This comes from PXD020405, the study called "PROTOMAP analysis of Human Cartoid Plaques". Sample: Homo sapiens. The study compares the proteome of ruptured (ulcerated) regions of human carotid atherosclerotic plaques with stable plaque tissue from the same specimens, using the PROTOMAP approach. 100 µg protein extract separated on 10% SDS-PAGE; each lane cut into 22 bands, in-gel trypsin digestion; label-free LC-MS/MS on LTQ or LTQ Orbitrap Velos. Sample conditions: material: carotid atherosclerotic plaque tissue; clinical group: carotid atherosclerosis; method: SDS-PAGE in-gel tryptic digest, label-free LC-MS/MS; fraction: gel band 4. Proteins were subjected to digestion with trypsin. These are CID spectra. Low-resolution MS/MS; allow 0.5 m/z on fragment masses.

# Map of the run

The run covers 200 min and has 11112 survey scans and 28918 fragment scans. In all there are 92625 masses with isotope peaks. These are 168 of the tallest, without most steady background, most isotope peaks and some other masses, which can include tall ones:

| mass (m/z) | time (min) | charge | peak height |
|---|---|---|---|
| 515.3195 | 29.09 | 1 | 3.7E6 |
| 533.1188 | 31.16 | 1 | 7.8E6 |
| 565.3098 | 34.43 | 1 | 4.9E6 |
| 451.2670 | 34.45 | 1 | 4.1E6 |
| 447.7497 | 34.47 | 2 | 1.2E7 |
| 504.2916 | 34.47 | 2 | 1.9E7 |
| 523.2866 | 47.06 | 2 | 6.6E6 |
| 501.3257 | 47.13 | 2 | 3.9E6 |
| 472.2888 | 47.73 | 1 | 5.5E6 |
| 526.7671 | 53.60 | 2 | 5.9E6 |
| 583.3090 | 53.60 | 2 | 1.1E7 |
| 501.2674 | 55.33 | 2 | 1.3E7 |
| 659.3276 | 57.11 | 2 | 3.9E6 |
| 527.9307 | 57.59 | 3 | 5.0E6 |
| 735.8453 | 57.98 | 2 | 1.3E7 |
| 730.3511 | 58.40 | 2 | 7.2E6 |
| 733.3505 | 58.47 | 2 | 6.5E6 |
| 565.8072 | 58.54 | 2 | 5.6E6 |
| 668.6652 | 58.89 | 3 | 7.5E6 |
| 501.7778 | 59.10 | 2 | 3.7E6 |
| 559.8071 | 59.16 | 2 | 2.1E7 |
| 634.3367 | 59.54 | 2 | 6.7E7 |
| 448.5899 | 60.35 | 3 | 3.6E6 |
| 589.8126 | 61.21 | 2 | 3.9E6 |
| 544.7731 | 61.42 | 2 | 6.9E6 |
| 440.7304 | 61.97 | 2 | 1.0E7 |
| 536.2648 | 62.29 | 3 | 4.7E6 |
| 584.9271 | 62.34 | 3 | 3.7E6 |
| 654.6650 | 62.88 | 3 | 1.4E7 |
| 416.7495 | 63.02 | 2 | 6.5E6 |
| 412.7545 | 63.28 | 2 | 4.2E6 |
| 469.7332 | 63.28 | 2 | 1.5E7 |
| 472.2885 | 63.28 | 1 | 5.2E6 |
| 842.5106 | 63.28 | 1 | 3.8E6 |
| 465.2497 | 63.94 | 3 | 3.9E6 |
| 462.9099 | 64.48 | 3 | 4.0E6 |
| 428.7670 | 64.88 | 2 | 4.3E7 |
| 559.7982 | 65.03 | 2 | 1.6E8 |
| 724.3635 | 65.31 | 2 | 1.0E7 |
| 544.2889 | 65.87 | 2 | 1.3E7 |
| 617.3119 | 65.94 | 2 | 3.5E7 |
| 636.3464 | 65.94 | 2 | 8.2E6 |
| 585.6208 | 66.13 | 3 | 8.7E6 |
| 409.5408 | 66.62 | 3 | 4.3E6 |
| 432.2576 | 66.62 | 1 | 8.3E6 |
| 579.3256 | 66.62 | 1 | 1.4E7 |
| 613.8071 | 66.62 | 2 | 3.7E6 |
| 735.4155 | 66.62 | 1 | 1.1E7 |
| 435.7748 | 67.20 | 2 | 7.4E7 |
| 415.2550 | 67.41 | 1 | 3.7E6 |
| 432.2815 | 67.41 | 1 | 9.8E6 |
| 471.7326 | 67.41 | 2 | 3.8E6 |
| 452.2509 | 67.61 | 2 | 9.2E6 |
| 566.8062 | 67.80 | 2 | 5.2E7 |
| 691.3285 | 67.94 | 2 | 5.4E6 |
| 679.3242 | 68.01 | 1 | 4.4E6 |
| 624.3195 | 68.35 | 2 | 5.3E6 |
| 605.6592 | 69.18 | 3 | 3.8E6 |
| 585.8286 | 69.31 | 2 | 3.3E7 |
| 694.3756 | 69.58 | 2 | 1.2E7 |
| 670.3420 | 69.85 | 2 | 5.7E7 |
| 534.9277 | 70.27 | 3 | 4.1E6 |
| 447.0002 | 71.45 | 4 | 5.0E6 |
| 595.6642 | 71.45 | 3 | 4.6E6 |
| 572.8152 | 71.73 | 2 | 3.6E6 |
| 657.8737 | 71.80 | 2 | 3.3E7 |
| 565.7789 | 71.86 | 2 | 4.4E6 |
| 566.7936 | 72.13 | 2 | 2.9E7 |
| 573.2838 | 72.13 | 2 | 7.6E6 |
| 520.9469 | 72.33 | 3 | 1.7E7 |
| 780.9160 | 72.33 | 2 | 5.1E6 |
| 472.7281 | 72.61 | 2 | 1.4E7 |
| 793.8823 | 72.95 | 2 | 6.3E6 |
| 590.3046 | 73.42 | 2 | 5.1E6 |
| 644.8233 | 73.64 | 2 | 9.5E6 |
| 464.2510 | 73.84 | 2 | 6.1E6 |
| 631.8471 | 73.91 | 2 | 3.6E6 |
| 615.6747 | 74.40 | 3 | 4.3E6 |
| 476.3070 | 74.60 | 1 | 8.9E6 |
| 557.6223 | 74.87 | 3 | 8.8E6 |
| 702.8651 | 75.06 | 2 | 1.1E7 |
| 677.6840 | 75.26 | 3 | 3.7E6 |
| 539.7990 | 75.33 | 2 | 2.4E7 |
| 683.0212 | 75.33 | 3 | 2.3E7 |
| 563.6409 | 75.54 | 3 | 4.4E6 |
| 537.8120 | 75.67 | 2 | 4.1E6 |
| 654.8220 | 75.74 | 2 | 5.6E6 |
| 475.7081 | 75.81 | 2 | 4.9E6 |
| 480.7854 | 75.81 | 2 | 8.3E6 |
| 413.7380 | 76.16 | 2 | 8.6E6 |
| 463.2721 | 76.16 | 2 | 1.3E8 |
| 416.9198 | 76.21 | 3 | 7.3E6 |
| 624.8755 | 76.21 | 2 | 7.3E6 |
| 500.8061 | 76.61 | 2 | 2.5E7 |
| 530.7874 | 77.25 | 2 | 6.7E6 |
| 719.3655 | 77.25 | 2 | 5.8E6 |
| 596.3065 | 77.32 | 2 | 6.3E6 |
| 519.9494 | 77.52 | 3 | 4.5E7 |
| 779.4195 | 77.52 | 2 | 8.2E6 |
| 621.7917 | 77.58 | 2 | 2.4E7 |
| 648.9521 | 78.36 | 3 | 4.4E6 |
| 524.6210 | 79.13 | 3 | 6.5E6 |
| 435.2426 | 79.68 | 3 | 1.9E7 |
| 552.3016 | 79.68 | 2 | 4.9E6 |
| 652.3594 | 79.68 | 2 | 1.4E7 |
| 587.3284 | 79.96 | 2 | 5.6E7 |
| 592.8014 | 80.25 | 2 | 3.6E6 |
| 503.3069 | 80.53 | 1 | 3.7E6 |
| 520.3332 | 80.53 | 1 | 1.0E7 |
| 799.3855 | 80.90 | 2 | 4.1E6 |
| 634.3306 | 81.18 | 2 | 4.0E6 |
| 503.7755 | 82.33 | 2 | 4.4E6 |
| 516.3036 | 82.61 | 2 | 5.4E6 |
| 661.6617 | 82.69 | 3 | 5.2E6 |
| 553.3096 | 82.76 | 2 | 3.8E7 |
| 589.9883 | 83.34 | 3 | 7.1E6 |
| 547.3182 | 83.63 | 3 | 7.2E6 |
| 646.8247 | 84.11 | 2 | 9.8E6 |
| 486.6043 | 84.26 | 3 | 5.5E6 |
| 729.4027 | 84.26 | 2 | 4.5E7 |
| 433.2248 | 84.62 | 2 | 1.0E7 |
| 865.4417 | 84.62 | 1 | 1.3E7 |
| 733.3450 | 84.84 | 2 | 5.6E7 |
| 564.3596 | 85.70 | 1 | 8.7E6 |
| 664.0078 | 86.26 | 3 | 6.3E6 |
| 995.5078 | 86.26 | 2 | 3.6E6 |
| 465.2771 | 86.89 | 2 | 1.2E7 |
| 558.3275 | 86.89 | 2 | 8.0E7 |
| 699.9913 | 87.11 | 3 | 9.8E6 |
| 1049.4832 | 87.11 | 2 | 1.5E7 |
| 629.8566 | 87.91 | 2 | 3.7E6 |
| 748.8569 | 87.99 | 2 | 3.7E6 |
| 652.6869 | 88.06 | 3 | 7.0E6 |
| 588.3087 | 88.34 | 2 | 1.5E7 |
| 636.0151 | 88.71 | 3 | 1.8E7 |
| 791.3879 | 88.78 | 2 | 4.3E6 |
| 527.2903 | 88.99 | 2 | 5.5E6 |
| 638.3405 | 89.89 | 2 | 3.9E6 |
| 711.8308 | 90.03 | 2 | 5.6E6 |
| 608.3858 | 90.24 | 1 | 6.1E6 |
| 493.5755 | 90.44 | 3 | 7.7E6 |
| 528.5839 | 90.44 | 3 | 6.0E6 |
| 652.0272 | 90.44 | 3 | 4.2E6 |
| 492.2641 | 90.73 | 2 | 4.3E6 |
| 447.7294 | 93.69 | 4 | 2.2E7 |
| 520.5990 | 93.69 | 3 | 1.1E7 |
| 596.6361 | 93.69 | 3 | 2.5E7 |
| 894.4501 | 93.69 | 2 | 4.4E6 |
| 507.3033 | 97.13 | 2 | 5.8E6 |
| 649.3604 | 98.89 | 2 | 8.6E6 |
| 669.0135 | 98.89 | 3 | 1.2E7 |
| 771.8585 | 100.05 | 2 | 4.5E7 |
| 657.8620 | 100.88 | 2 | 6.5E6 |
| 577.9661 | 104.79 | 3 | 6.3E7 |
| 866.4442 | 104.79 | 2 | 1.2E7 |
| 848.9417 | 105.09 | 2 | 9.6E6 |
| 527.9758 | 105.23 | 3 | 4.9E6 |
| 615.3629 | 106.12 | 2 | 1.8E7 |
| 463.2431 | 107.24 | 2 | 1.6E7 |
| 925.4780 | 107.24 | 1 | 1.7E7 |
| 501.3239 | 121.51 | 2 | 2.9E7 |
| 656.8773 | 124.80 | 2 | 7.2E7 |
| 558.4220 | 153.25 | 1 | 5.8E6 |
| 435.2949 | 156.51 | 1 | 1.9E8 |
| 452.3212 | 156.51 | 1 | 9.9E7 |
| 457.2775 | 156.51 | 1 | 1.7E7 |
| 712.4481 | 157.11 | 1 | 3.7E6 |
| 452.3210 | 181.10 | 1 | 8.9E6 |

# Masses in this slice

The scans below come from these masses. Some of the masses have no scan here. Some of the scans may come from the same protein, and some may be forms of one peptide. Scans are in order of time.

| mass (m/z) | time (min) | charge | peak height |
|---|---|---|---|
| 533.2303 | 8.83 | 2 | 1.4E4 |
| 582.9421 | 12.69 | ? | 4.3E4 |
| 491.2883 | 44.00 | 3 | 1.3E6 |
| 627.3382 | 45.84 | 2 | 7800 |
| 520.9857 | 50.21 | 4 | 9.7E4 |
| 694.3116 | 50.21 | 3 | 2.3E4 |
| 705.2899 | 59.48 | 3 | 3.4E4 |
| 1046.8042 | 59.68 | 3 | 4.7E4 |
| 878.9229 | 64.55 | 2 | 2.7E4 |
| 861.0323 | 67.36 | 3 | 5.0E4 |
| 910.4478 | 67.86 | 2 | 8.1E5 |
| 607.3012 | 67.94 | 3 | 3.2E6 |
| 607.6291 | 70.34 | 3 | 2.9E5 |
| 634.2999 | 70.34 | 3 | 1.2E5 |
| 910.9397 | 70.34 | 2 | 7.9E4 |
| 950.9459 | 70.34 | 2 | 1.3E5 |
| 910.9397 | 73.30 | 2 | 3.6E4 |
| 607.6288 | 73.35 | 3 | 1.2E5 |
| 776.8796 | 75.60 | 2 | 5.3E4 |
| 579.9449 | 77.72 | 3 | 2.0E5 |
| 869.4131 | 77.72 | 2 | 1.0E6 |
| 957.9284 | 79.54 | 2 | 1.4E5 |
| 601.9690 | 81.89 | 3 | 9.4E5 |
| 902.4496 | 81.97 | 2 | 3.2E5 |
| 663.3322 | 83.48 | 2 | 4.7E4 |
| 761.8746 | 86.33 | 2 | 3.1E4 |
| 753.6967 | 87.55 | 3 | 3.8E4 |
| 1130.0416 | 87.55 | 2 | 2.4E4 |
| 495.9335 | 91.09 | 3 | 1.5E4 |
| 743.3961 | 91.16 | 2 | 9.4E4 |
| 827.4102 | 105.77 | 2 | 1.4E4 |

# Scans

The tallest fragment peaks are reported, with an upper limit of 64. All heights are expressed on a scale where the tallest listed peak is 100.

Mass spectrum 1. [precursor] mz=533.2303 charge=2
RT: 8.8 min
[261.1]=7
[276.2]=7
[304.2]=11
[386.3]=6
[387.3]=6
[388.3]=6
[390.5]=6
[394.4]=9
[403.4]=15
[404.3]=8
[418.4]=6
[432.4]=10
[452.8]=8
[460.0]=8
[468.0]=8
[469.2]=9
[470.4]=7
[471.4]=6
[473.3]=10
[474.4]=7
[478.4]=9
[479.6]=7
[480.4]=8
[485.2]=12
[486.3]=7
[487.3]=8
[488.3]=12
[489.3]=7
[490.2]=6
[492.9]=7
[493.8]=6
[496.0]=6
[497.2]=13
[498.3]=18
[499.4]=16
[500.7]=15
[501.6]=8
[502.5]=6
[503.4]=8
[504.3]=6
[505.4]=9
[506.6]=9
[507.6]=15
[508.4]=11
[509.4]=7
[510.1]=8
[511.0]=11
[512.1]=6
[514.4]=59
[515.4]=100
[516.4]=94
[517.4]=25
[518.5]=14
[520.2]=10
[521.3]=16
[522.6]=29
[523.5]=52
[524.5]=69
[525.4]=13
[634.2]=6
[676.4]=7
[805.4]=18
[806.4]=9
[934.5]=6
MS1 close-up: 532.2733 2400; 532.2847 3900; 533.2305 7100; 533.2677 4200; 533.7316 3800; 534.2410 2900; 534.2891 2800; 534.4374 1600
Possible peptides: {"MEEEDKER": 0.90}
Annotated peaks:
304.2  y2
432.4  y3
676.4  y5
805.4  y6
403.4  y6++
934.5  y7
468.0  y7++
261.1  b2
634.2  b5
524.5  p-H2O++
806.4  y6 13C

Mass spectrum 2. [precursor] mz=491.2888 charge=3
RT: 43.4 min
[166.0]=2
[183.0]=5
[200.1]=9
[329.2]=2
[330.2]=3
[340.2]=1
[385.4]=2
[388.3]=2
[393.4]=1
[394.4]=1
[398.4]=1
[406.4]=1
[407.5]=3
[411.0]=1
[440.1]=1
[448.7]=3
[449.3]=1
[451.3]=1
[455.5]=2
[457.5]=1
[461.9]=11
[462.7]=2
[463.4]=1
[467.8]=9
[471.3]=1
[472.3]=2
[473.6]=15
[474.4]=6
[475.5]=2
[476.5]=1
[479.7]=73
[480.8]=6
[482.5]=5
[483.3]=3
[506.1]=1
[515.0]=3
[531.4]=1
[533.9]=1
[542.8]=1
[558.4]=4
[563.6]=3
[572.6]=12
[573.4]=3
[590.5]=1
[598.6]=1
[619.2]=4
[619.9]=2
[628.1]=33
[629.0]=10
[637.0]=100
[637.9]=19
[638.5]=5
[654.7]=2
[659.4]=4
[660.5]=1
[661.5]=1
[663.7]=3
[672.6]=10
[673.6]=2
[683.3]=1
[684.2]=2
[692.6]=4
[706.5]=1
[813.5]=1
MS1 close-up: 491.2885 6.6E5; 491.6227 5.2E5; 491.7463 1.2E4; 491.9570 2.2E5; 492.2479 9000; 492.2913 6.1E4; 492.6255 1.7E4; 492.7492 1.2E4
Possible peptides: {"AQEDKLQTAVLKK": 0.99}
Annotated peaks:
558.4  y5
659.4  y6
330.2  y6++
515.0  y9++
572.6  y10++
637.0  y11++
467.8  y12+++
200.1  b2
407.5  b7++
663.7  b12++
628.1  y11-H2O++
461.9  y12-H2O+++
183.0  b2-NH3
660.5  y6 13C

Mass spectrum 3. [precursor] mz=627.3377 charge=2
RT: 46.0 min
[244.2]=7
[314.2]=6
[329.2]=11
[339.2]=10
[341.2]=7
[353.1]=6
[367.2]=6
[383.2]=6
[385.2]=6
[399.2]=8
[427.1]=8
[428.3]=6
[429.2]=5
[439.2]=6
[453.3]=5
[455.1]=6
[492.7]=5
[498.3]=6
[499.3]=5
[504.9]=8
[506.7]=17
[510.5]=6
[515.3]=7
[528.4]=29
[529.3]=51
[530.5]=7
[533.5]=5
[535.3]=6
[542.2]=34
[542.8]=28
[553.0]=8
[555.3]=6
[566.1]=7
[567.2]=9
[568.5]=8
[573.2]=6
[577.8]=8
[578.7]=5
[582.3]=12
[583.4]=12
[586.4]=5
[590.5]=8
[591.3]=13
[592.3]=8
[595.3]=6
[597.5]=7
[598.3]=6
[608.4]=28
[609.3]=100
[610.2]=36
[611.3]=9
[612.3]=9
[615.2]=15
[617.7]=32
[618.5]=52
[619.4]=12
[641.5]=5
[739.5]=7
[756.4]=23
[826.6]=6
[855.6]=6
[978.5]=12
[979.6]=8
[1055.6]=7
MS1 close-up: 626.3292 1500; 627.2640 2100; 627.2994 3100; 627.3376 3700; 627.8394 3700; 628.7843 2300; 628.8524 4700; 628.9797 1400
Possible peptides: {"VVAEVQIC[+71.0371]HGK": 0.70}
Annotated peaks:
341.2  y3
515.3  y4
756.4  y6
855.6  y7
492.7  y8++
1055.6  y9
528.4  y9++
577.8  y10++
399.2  b4
608.4  b6-H2O
609.3  b6-NH3
618.5  p-H2O++
610.2  b6-NH3 13C

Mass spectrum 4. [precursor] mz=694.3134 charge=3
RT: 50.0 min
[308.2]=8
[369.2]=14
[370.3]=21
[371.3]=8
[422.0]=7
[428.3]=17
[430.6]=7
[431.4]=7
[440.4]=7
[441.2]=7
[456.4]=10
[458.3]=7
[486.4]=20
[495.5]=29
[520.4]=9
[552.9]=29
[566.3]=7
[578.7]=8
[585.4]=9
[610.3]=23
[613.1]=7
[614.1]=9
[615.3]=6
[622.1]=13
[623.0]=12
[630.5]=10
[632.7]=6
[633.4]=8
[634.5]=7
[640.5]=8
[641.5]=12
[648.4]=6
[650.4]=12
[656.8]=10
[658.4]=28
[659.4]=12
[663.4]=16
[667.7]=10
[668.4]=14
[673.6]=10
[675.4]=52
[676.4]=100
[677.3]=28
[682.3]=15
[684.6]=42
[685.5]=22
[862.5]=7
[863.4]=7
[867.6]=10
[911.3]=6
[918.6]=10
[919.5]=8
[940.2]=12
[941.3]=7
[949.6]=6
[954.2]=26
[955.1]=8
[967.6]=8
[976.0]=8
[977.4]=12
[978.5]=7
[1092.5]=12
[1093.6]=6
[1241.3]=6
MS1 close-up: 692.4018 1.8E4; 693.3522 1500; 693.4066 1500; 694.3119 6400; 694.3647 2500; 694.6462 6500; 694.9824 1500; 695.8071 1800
Possible peptides: {"IAYQRN[+0.9840]DDDEEEAARER": 0.75, "IAYQ[+0.9840]RNDDDEEEAARER": 0.20}
Too few site-determining ions to place the modification firmly.
Annotated peaks for the leading candidate:
495.5  y8++
552.9  y9++
369.2  y9+++
610.3  y10++
667.7  y11++
867.6  y14++
578.7  y14+++
656.8  y16+++
862.5  b7
977.4  b8
1092.5  b9
675.4  b11++
954.2  b16++
585.4  y5-NH3
486.4  y8-H2O++
458.3  b4-H2O
978.5  b8 13C
1093.6  b9 13C

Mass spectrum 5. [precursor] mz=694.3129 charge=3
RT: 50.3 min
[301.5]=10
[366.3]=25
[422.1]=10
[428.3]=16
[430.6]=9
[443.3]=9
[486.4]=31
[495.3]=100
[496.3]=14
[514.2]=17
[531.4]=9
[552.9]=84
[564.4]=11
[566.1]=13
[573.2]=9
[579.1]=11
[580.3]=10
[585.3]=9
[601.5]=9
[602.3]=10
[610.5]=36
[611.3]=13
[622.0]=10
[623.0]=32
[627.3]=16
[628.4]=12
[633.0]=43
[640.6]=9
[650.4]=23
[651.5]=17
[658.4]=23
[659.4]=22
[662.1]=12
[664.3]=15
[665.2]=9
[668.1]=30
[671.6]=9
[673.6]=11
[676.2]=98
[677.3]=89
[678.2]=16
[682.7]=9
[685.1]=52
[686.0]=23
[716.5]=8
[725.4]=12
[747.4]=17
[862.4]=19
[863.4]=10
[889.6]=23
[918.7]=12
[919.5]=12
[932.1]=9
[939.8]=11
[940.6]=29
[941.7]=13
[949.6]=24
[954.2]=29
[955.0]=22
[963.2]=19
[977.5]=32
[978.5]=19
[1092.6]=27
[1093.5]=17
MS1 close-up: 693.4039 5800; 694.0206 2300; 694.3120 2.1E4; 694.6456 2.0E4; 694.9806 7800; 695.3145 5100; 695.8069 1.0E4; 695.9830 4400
Possible peptides: {"IAYQRN[+0.9840]DDDEEEAARER": 0.98}
Annotated peaks:
531.4  y4
602.3  y5
495.3  y8++
552.9  y9++
610.5  y10++
668.1  y11++
725.4  y12++
633.0  y15+++
747.4  b6
862.4  b7
977.5  b8
1092.6  b9
676.2  b11++
889.6  b15++
954.2  b16++
443.3  y3-NH3
585.3  y5-NH3
486.4  y8-H2O++
863.4  b7 13C
978.5  b8 13C
1093.5  b9 13C

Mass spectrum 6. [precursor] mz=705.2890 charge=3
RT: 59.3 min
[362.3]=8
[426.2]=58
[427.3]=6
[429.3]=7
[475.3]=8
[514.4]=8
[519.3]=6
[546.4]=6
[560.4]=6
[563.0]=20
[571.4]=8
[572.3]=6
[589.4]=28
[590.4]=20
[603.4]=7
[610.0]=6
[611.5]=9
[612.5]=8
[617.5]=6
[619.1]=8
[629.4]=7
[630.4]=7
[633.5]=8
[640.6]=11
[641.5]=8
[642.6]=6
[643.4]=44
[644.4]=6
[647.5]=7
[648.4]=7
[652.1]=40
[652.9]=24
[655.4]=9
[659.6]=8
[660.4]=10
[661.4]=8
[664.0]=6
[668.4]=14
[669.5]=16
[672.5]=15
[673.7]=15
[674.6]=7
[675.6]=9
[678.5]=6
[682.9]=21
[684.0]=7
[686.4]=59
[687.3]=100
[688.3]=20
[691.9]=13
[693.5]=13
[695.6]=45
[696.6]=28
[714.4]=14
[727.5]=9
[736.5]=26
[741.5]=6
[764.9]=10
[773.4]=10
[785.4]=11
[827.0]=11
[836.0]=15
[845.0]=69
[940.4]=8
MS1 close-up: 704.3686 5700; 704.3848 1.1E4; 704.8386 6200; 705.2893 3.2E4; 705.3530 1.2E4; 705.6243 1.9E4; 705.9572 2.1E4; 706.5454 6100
Possible peptides: {"C[+71.0371]SC[+57.0215]SSSSGLTC[+57.0215]QAAGC[+57.0215]PPGR": 0.35}
Annotated peaks:
426.2  y4
643.4  y6
714.4  y7
785.4  y8
940.4  b9
736.5  b14++
764.9  b15++
845.0  b16++
691.9  b13-H2O++
727.5  b14-H2O++
836.0  b16-H2O++
427.3  y4 13C

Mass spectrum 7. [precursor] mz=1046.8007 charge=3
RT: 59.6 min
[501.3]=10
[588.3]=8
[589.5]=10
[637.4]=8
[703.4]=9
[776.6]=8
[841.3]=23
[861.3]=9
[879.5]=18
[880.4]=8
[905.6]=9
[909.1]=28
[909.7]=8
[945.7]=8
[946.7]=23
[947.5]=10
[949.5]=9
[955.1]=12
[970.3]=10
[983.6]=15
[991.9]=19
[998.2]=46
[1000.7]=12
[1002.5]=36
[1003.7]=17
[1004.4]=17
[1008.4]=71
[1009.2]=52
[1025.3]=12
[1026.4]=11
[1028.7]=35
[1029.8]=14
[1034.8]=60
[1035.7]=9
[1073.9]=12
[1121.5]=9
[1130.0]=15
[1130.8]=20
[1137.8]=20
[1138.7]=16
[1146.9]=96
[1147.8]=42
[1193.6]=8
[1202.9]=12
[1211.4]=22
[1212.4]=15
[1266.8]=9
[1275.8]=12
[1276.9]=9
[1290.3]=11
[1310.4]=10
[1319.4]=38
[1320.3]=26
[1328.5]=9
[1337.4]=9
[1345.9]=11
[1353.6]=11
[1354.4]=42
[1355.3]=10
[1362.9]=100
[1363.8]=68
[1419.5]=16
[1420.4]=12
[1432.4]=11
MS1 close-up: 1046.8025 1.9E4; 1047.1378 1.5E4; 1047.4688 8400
Possible peptides: {"NGQISSEEPKQEEEREQ[+0.9840]GSDEISHHEK with an M+1 precursor": 0.35, "N[+0.9840]GQISSEEPKQEEEREQGSDEISHHEK with an M+1 precursor": 0.30, "NGQISSEEPKQ[+0.9840]EEEREQGSDEISHHEK with an M+1 precursor": 0.25}
Annotated peaks for the leading candidate:
637.4  y5
879.5  y7
841.3  y14++
1034.8  y17++
1146.9  y19++
1211.4  y20++
1319.4  y22++
1419.5  y24++
1000.7  b17++
1028.7  b18++
1130.0  b20++
998.2  b26+++
861.3  y7-H2O
1362.9  y23++ or b24++
880.4  y7 13C

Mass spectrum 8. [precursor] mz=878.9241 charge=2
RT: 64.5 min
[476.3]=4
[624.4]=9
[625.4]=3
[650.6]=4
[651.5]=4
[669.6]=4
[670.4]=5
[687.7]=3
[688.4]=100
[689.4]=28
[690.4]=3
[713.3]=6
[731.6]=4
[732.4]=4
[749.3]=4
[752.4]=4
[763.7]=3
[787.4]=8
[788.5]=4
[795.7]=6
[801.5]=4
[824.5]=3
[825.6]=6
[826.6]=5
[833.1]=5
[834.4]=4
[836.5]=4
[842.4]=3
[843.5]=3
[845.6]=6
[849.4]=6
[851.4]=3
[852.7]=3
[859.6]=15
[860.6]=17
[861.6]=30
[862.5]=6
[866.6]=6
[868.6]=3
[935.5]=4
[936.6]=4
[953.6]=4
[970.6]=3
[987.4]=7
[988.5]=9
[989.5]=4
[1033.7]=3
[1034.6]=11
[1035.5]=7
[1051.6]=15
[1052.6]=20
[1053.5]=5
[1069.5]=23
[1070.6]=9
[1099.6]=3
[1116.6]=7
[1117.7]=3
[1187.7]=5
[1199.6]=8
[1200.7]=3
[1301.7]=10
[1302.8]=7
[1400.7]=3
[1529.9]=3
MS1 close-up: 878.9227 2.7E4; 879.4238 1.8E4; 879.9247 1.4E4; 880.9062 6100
Possible peptides: {"QVEVNAQNSVPDEEAK": 0.99}
Annotated peaks:
476.3  y4
688.4  y6
787.4  y7
988.5  y9
1116.6  y10
1187.7  y11
1301.7  y12
1400.7  y13
1529.9  y14
1069.5  b10
670.4  y6-H2O
1099.6  y10-NH3
624.4  b6-NH3
752.4  b7-NH3
866.6  b8-NH3
953.6  b9-NH3
1051.6  b10-H2O
1052.6  b10-NH3
625.4  b6-NH3 13C
689.4  y6 13C
788.5  y7 13C
989.5  y9 13C
1053.5  b10-NH3 13C
1070.6  b10 13C
1117.7  y10 13C
1302.8  y12 13C

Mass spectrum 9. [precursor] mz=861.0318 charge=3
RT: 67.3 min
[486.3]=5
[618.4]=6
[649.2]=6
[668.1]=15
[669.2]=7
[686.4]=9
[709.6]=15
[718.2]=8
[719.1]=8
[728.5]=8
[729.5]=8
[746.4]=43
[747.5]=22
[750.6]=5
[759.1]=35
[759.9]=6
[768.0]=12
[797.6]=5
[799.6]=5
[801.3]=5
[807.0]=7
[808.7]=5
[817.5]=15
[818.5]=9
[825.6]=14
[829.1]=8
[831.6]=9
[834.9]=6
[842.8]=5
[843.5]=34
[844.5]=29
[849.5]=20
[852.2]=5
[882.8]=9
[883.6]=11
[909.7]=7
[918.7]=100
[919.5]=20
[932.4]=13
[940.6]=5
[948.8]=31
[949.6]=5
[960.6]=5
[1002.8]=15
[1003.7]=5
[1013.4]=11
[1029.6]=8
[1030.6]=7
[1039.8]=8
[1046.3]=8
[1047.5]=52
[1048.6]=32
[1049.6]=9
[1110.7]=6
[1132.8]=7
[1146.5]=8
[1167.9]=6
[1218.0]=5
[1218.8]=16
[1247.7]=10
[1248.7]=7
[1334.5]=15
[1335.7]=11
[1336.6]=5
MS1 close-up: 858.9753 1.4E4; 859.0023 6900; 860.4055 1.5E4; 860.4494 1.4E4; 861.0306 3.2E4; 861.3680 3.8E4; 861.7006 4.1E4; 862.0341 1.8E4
Possible peptides: {"NDAGQAEC[+71.0371]SC[+57.0215]QVTVDDAPASENTK": 0.40}
Annotated peaks:
649.2  y6
746.4  y7
817.5  y8
932.4  y9
1047.5  y10
1146.5  y11
1247.7  y12
948.8  y17++
1013.4  y18++
486.3  b5
686.4  b7
1334.5  b12
668.1  b12++
768.0  b14++
825.6  b15++
882.8  b16++
918.7  b17++
1002.8  b19++
1046.3  b20++
1218.0  b23++
1029.6  y10-H2O
709.6  b13-H2O++
759.1  b14-H2O++
747.5  y7 13C
818.5  y8 13C
1248.7  y12 13C
1335.7  b12 13C

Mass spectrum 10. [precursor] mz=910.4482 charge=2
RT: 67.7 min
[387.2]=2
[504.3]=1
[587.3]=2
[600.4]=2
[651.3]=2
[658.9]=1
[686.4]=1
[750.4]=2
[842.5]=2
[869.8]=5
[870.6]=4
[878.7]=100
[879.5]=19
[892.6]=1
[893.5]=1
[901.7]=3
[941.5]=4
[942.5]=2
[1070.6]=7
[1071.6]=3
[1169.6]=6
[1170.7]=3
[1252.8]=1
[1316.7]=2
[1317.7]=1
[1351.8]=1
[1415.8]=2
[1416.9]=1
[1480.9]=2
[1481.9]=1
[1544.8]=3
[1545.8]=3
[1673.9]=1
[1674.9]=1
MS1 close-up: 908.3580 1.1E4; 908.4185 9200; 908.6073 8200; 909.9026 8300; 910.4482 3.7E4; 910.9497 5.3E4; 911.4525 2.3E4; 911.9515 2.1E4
Possible peptides: {"RGSIGENQVEVM[+15.9949]VEEK": 0.99}
Annotated peaks:
504.3  y4
750.4  y6
879.5  y7
600.4  b6
842.5  b8
941.5  b9
1070.6  b10
1169.6  b11
1316.7  b12
1415.8  b13
1544.8  b14
1673.9  b15
901.7  p-H2O++
942.5  b9 13C
1071.6  b10 13C
1170.7  b11 13C
1317.7  b12 13C
1416.9  b13 13C
1545.8  b14 13C
1674.9  b15 13C

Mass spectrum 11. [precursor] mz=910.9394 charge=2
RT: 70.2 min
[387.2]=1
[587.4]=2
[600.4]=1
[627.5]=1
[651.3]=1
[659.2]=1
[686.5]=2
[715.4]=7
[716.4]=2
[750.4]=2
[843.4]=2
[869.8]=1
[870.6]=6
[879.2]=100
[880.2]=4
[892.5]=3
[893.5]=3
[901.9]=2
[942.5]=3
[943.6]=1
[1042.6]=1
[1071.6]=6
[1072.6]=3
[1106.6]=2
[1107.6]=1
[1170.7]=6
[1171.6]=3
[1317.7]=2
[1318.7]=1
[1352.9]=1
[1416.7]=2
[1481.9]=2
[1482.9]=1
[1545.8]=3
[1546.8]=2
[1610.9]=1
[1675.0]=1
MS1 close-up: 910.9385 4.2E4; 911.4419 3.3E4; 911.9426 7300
Possible peptides: {"RGSIGEN[+0.9840]QVEVM[+15.9949]VEEK": 0.95}
Annotated peaks:
750.4  y6
1106.6  y9
600.4  b6
715.4  b7
843.4  b8
942.5  b9
1071.6  b10
1170.7  b11
1317.7  b12
1416.7  b13
1545.8  b14
716.4  b7 13C
943.6  b9 13C
1072.6  b10 13C
1107.6  y9 13C
1171.6  b11 13C
1318.7  b12 13C
1546.8  b14 13C

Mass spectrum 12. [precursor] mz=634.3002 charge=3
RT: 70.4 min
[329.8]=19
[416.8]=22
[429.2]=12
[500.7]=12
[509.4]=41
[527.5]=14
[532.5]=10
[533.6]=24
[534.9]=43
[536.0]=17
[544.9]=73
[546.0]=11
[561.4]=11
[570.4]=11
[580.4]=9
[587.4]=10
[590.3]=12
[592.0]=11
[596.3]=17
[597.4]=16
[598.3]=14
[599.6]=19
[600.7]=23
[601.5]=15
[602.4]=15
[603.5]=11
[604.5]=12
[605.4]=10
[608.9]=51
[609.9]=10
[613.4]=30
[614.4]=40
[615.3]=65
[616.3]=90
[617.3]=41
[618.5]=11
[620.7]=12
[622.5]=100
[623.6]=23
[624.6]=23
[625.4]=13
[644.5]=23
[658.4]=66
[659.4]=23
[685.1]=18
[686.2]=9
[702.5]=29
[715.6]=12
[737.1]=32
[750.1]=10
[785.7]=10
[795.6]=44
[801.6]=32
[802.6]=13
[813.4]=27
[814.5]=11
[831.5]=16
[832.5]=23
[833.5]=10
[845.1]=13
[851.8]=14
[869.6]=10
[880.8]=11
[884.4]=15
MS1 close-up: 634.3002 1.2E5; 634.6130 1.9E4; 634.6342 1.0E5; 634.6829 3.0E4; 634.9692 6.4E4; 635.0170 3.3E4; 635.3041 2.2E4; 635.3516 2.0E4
Possible peptides: {"GLEEGQAQAGQC[+71.0371]PSLEGR": 0.90}
Annotated peaks:
561.4  y5
658.4  y6
832.5  y7
509.4  y9++
544.9  y10++
608.9  y11++
644.5  y12++
737.1  y14++
801.6  y15++
429.2  b4
614.4  b6
813.4  b8
884.4  b9
622.5  b12++
596.3  b6-H2O
659.4  y6 13C
814.5  b8 13C
833.5  y7 13C

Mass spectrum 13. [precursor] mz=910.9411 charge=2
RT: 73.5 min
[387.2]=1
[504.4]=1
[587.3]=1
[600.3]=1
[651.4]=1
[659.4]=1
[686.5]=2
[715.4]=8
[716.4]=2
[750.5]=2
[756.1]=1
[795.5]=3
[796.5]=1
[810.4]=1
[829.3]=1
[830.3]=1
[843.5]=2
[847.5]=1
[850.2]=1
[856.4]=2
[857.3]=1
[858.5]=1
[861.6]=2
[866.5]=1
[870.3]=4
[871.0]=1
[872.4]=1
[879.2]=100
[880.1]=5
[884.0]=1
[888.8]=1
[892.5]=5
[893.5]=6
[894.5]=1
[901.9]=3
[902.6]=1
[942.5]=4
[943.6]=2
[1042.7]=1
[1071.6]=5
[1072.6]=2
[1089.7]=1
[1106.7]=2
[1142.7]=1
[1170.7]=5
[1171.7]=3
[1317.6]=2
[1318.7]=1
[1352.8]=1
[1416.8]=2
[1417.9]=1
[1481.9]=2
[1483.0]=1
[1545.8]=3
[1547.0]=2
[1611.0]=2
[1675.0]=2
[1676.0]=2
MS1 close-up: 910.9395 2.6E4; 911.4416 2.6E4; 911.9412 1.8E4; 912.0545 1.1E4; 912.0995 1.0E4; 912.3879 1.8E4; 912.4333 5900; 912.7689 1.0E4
The same precursor as scan 11, but 3 min later. Shared peaks include scan 11's b7, b9, b10, b11, b12, b14 and y9.
Possible peptides: {"RGSIGEN[+0.9840]QVEVM[+15.9949]VEEK": 0.98}
Annotated peaks:
1106.7  y9
715.4  b7
942.5  b9
1071.6  b10
1170.7  b11
1317.6  b12
1545.8  b14
795.5  y14-H2O++
901.9  p-H2O++
716.4  b7 13C
943.6  b9 13C
1072.6  b10 13C
1171.7  b11 13C
1318.7  b12 13C
1547.0  b14 13C

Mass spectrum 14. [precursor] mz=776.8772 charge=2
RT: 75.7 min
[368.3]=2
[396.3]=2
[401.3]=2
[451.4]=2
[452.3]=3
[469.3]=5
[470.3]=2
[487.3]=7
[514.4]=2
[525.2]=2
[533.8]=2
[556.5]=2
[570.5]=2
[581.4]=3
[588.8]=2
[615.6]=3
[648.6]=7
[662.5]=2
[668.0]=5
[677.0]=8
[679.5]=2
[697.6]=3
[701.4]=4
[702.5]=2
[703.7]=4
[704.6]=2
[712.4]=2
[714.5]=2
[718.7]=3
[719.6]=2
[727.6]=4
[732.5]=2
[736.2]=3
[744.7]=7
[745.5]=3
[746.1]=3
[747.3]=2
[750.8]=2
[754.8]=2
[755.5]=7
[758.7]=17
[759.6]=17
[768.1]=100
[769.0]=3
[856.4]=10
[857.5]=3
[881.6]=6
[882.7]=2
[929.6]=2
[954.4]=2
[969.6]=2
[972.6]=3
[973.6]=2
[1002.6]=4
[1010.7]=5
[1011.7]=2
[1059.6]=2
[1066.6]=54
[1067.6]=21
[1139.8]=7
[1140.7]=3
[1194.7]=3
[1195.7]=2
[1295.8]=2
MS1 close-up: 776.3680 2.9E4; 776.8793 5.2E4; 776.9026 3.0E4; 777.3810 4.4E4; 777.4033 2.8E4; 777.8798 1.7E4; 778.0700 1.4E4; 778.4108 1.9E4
Possible peptides: {"VTGTQPITC[+71.0371]TWM[+15.9949]K": 0.80, "VTGTQPITC[+71.0371]TW[+15.9949]MK": 0.10}
Too few site-determining ions to place the modification firmly.
Annotated peaks for the leading candidate:
581.4  y4
755.5  y5
856.4  y6
1066.6  y8
1194.7  y9
648.6  y10++
677.0  y11++
727.6  y12++
487.3  b5
697.6  b7
972.6  b9
469.3  b5-H2O
679.5  b7-H2O
768.1  p-H2O++
857.5  y6 13C
973.6  b9 13C
1067.6  y8 13C
1195.7  y9 13C

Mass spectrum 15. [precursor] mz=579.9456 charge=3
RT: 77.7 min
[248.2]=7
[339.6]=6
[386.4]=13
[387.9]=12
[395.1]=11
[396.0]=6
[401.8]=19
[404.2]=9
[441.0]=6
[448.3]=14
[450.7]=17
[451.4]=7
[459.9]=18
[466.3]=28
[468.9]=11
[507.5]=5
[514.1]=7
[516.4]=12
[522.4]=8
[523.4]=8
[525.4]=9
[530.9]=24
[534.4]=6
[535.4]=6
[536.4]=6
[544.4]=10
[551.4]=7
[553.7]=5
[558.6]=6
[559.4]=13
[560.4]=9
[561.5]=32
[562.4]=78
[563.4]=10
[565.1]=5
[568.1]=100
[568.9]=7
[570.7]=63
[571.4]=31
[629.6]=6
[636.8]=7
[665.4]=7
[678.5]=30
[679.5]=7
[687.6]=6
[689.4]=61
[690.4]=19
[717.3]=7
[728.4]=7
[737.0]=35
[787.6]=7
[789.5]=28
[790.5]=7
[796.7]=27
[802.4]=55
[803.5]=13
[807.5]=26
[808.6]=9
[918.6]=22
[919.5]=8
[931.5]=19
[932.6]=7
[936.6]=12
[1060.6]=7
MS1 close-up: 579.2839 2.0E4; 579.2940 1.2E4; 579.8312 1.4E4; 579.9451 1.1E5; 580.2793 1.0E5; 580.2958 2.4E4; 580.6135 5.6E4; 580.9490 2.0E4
Possible peptides: {"[-17.0265]-QERYEIEETETVTK": 0.99}
Annotated peaks:
248.2  y2
448.3  y4
678.5  y6
807.5  y7
404.2  y7++
936.6  y8
468.9  y8++
525.4  y9++
689.4  b5
802.4  b6
401.8  b6++
931.5  b7
466.3  b7++
1060.6  b8
530.9  b8++
796.7  b13++
559.4  y5-H2O
789.5  y7-H2O
459.9  y8-H2O++
516.4  y9-H2O++
636.8  b10-H2O++
737.0  b12-H2O++
787.6  b13-H2O++
679.5  y6 13C
690.4  b5 13C
803.5  b6 13C
808.6  y7 13C
932.6  b7 13C

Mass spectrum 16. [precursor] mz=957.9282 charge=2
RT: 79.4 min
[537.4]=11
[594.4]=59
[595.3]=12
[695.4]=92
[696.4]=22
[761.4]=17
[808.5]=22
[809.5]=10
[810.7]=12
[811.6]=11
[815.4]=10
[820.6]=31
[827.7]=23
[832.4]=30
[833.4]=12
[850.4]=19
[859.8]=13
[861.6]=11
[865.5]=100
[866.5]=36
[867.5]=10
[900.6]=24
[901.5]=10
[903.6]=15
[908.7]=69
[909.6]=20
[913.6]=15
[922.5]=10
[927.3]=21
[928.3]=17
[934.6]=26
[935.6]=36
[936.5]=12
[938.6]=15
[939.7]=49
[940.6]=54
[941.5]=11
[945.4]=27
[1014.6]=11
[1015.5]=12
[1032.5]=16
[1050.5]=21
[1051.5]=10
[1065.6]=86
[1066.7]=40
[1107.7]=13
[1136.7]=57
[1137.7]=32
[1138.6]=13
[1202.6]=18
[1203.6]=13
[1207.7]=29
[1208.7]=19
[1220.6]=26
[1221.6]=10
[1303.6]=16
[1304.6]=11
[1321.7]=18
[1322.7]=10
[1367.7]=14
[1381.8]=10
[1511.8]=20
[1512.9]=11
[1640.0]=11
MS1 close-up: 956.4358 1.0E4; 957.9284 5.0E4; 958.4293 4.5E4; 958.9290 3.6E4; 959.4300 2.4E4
Possible peptides: {"TC[+71.0371]QGSC[+57.0215]AALSGLTGC[+57.0215]TTR": 0.75}
Annotated peaks:
537.4  y4
594.4  y5
695.4  y6
808.5  y7
865.5  y8
1065.6  y10
1136.7  y11
1207.7  y12
1367.7  y13
1511.8  y15
820.6  y16++
850.4  b8
1050.5  b10
1220.6  b12
1321.7  b13
934.6  y9-H2O
761.4  b7-H2O
832.4  b8-H2O
945.4  b9-H2O
1032.5  b10-H2O
1202.6  b12-H2O
1303.6  b13-H2O
595.3  y5 13C
696.4  y6 13C
809.5  y7 13C
866.5  y8 13C
1051.5  b10 13C
1066.7  y10 13C
1137.7  y11 13C
1208.7  y12 13C
1221.6  b12 13C
1322.7  b13 13C
1512.9  y15 13C

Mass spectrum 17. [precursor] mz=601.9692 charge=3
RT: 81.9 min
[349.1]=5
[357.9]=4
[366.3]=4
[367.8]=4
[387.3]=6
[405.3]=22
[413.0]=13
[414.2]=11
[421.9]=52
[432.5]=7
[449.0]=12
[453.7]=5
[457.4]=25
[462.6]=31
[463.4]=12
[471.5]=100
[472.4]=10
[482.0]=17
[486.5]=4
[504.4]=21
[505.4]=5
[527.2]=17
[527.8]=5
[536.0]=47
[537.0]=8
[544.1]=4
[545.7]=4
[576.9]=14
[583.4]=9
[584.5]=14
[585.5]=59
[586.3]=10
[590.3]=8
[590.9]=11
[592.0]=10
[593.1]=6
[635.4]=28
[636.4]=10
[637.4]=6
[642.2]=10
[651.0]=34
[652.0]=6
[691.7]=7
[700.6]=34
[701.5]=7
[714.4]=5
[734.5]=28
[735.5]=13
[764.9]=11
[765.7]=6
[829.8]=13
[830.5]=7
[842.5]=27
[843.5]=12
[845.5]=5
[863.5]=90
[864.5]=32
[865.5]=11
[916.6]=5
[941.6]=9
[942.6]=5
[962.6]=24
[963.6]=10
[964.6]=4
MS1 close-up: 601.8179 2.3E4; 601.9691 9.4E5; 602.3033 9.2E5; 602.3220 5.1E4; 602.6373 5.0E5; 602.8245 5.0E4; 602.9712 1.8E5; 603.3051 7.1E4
Compared with scan 10, the neutral mass is about 16.00 Da lighter. Shared peaks include scan 10's b8, b9 and y4. Moved by the same mass: scan 10's y6 to 734.5, y7 to 863.5.
Possible peptides: {"RGSIGENQVEVMVEEK": 0.99}
Annotated peaks:
405.3  y3
504.4  y4
635.4  y5
734.5  y6
367.8  y6++
863.5  y7
432.5  y7++
962.6  y8
482.0  y8++
545.7  y9++
714.4  b7
842.5  b8
421.9  b8++
941.6  b9
471.5  b9++
536.0  b10++
585.5  b11++
651.0  b12++
700.6  b13++
764.9  b14++
829.8  b15++
387.3  y3-H2O
845.5  y7-H2O
413.0  b8-H2O++
505.4  y4 13C
636.4  y5 13C
735.5  y6 13C
843.5  b8 13C
864.5  y7 13C
942.6  b9 13C
963.6  y8 13C

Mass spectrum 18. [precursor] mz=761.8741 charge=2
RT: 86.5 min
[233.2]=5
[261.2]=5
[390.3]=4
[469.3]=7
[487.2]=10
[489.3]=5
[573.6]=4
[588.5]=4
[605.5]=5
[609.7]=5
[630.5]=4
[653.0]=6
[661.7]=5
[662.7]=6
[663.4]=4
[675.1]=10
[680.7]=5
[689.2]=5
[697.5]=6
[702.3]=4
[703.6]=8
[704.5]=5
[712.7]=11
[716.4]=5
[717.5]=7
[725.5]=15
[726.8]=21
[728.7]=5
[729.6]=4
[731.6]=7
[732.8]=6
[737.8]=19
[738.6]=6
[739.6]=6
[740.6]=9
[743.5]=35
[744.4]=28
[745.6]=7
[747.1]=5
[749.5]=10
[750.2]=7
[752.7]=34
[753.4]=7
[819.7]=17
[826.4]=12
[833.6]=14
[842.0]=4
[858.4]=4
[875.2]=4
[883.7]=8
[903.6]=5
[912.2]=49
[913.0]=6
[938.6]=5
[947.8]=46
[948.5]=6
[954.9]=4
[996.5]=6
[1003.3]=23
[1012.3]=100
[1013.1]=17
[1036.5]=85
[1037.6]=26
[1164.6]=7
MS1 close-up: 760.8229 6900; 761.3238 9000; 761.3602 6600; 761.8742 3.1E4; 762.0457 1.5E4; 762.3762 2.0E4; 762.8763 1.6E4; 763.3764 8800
Possible peptides: {"VTGTQPITC[+57.0215]TWMK": 0.99}
Annotated peaks:
725.5  y5
826.4  y6
1036.5  y8
1164.6  y9
712.7  y12++
487.2  b5
697.5  b7
261.2  y2-NH3
703.6  y12-H2O++
469.3  b5-H2O
752.7  p-H2O++
1037.6  y8 13C

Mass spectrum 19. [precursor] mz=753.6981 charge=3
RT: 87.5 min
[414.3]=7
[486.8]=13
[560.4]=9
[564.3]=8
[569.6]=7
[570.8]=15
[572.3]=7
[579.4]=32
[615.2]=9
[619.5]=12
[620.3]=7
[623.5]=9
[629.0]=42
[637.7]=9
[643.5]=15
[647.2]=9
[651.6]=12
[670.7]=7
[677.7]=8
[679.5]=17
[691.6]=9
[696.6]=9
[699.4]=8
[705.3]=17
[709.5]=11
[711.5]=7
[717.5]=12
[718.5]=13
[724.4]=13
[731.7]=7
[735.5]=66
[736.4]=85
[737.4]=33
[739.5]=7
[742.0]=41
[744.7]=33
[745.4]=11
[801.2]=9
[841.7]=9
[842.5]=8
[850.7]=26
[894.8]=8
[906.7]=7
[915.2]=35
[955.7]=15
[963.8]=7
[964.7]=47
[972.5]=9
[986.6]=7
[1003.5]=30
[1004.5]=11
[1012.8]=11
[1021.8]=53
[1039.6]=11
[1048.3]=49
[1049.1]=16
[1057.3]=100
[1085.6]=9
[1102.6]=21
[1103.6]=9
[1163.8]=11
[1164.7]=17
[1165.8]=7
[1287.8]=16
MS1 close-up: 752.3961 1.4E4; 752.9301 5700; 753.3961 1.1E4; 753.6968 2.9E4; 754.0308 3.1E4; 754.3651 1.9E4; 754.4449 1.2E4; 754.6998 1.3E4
Possible peptides: {"QKQEEESLGQVTDQVEVNAQ": 0.99}
Annotated peaks:
560.4  y5
1003.5  y9
1102.6  y10
1287.8  y12
643.5  b5
972.5  b8
486.8  b8++
579.4  b10++
629.0  b11++
679.5  b12++
801.2  b14++
850.7  b15++
915.2  b16++
964.7  b17++
1021.8  b18++
1057.3  b19++
414.3  y4-NH3
986.6  y9-NH3
841.7  b15-H2O++
1048.3  b19-H2O++
955.7  b17-H2O++ or b8-NH3
1004.5  y9 13C
1103.6  y10 13C

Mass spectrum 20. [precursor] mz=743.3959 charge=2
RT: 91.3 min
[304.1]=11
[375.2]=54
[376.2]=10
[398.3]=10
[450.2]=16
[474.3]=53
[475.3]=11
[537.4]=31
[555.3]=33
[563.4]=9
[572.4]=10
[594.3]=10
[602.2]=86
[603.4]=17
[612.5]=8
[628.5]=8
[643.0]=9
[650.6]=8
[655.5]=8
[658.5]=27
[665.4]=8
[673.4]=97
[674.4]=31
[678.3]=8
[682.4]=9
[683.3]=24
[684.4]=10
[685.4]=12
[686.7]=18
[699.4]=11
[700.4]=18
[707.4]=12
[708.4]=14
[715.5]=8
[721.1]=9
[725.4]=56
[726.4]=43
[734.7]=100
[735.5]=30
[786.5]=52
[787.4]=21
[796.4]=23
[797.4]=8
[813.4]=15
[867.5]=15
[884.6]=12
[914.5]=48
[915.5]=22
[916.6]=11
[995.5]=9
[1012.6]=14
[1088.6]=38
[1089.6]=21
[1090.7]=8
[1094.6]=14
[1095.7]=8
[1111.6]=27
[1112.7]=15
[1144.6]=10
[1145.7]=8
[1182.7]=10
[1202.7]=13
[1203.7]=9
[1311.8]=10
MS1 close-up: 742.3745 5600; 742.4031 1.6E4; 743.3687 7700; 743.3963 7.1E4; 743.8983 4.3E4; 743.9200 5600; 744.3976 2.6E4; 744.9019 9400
Possible peptides: {"IGLNC[+71.0371]QLAQVAER": 0.90}
Annotated peaks:
304.1  y2
375.2  y3
474.3  y4
673.4  y6
786.5  y7
914.5  y8
1088.6  y9
1202.7  y10
658.5  y11++
398.3  b4
572.4  b5
700.4  b6
813.4  b7
884.6  b8
1012.6  b9
1111.6  b10
1182.7  b11
1311.8  b12
555.3  b5-NH3
682.4  b6-H2O
683.3  b6-NH3
796.4  b7-NH3
867.5  b8-NH3
995.5  b9-NH3
1094.6  b10-NH3
602.2  y5 or y10++
734.7  p-H2O++
376.2  y3 13C
475.3  y4 13C
674.4  y6 13C
684.4  b6-NH3 13C
787.4  y7 13C
797.4  b7-NH3 13C
915.5  y8 13C
1089.6  y9 13C
1095.7  b10-NH3 13C
1112.7  b10 13C
1203.7  y10 13C

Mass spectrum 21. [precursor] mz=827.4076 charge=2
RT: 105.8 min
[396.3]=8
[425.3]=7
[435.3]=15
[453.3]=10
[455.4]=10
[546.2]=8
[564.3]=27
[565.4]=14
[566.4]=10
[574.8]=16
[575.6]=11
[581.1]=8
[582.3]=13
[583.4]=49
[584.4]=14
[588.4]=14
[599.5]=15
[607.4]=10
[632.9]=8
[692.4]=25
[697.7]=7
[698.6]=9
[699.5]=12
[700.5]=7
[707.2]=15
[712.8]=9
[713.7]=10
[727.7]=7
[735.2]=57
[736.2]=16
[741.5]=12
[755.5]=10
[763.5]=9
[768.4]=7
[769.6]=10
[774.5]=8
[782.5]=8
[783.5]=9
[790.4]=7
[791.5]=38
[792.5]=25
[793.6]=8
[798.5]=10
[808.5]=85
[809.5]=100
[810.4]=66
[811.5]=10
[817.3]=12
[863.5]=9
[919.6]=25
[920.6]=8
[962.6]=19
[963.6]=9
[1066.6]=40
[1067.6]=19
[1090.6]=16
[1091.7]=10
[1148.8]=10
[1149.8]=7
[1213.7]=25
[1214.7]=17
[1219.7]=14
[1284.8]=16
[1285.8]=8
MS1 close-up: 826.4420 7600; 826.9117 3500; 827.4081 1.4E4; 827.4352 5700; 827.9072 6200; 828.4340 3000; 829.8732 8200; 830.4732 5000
Possible peptides: {"AGLQAFFQVQEC[+71.0371]NK": 0.70}
Annotated peaks:
435.3  y3
564.3  y4
692.4  y5
791.5  y6
919.6  y7
1066.6  y8
1213.7  y9
607.4  y9++
1284.8  y10
763.5  y12++
588.4  b6
863.5  b8
962.6  b9
1090.6  b10
1219.7  b11
792.5  y6 13C
920.6  y7 13C
963.6  b9 13C
1067.6  y8 13C
1091.7  b10 13C
1214.7  y9 13C
1285.8  y10 13C

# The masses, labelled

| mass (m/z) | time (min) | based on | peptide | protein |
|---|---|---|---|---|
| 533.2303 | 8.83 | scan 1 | MEEEDKER | CALD1 |
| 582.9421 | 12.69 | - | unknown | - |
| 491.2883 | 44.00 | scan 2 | AQEDKLQTAVLKK | CALD1 |
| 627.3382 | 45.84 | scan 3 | VVAEVQIC[+71.0371]HGK (uncertain) | FCGBP, if the peptide is right |
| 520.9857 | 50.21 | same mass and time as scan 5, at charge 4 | IAYQRN[+0.9840]DDDEEEAARER | CALD1 |
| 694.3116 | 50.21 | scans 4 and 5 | IAYQRN[+0.9840]DDDEEEAARER | CALD1 |
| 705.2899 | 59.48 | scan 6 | C[+71.0371]SC[+57.0215]SSSSGLTC[+57.0215]QAAGC[+57.0215]PPGR (only a guess) | FCGBP, if the peptide is right |
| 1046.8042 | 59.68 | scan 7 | NGQISSEEPKQEEEREQ[+0.9840]GSDEISHHEK with an M+1 precursor (uncertain) | CALD1 |
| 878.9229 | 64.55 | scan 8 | QVEVNAQNSVPDEEAK | CALD1 |
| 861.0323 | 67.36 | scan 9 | NDAGQAEC[+71.0371]SC[+57.0215]QVTVDDAPASENTK (only a guess) | MYLK, if the peptide is right |
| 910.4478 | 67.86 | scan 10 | RGSIGENQVEVM[+15.9949]VEEK | CALD1 |
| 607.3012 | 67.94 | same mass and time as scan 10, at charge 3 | RGSIGENQVEVM[+15.9949]VEEK | CALD1 |
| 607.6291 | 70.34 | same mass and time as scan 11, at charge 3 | RGSIGEN[+0.9840]QVEVM[+15.9949]VEEK | CALD1 |
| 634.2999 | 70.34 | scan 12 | GLEEGQAQAGQC[+71.0371]PSLEGR | EMILIN1 |
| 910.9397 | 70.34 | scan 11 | RGSIGEN[+0.9840]QVEVM[+15.9949]VEEK | CALD1 |
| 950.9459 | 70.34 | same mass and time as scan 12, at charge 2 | GLEEGQAQAGQC[+71.0371]PSLEGR | EMILIN1 |
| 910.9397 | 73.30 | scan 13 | RGSIGEN[+0.9840]QVEVM[+15.9949]VEEK | CALD1 |
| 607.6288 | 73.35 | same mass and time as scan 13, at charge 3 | RGSIGEN[+0.9840]QVEVM[+15.9949]VEEK | CALD1 |
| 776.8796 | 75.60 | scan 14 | VTGTQPITC[+71.0371]TWM[+15.9949]K (site uncertain) | MYLK |
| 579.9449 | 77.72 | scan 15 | [-17.0265]-QERYEIEETETVTK | CALD1 |
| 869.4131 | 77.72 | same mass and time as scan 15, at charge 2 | [-17.0265]-QERYEIEETETVTK | CALD1 |
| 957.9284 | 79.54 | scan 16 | TC[+71.0371]QGSC[+57.0215]AALSGLTGC[+57.0215]TTR (uncertain) | FCGBP, if the peptide is right |
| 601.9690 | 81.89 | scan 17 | RGSIGENQVEVMVEEK | CALD1 |
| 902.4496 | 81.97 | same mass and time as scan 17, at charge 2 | RGSIGENQVEVMVEEK | CALD1 |
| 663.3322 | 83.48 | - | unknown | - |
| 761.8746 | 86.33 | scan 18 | VTGTQPITC[+57.0215]TWMK | MYLK |
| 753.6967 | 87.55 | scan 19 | QKQEEESLGQVTDQVEVNAQ | CALD1 |
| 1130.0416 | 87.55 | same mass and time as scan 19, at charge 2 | QKQEEESLGQVTDQVEVNAQ | CALD1 |
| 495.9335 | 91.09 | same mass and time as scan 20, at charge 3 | IGLNC[+71.0371]QLAQVAER | lacZ |
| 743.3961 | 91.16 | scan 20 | IGLNC[+71.0371]QLAQVAER | lacZ |
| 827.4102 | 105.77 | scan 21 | AGLQAFFQVQEC[+71.0371]NK (uncertain) | CP, if the peptide is right |

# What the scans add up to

- Scans 1, 2, 4, 5, 7, 8, 10, 11, 13, 15, 17 and 19: 8 peptides of Caldesmon (CALD1, Q05682). These scans cover residues 25-41, 52-80, 157-170, 200-215, 230-264 and 423-435 of its 793 residues.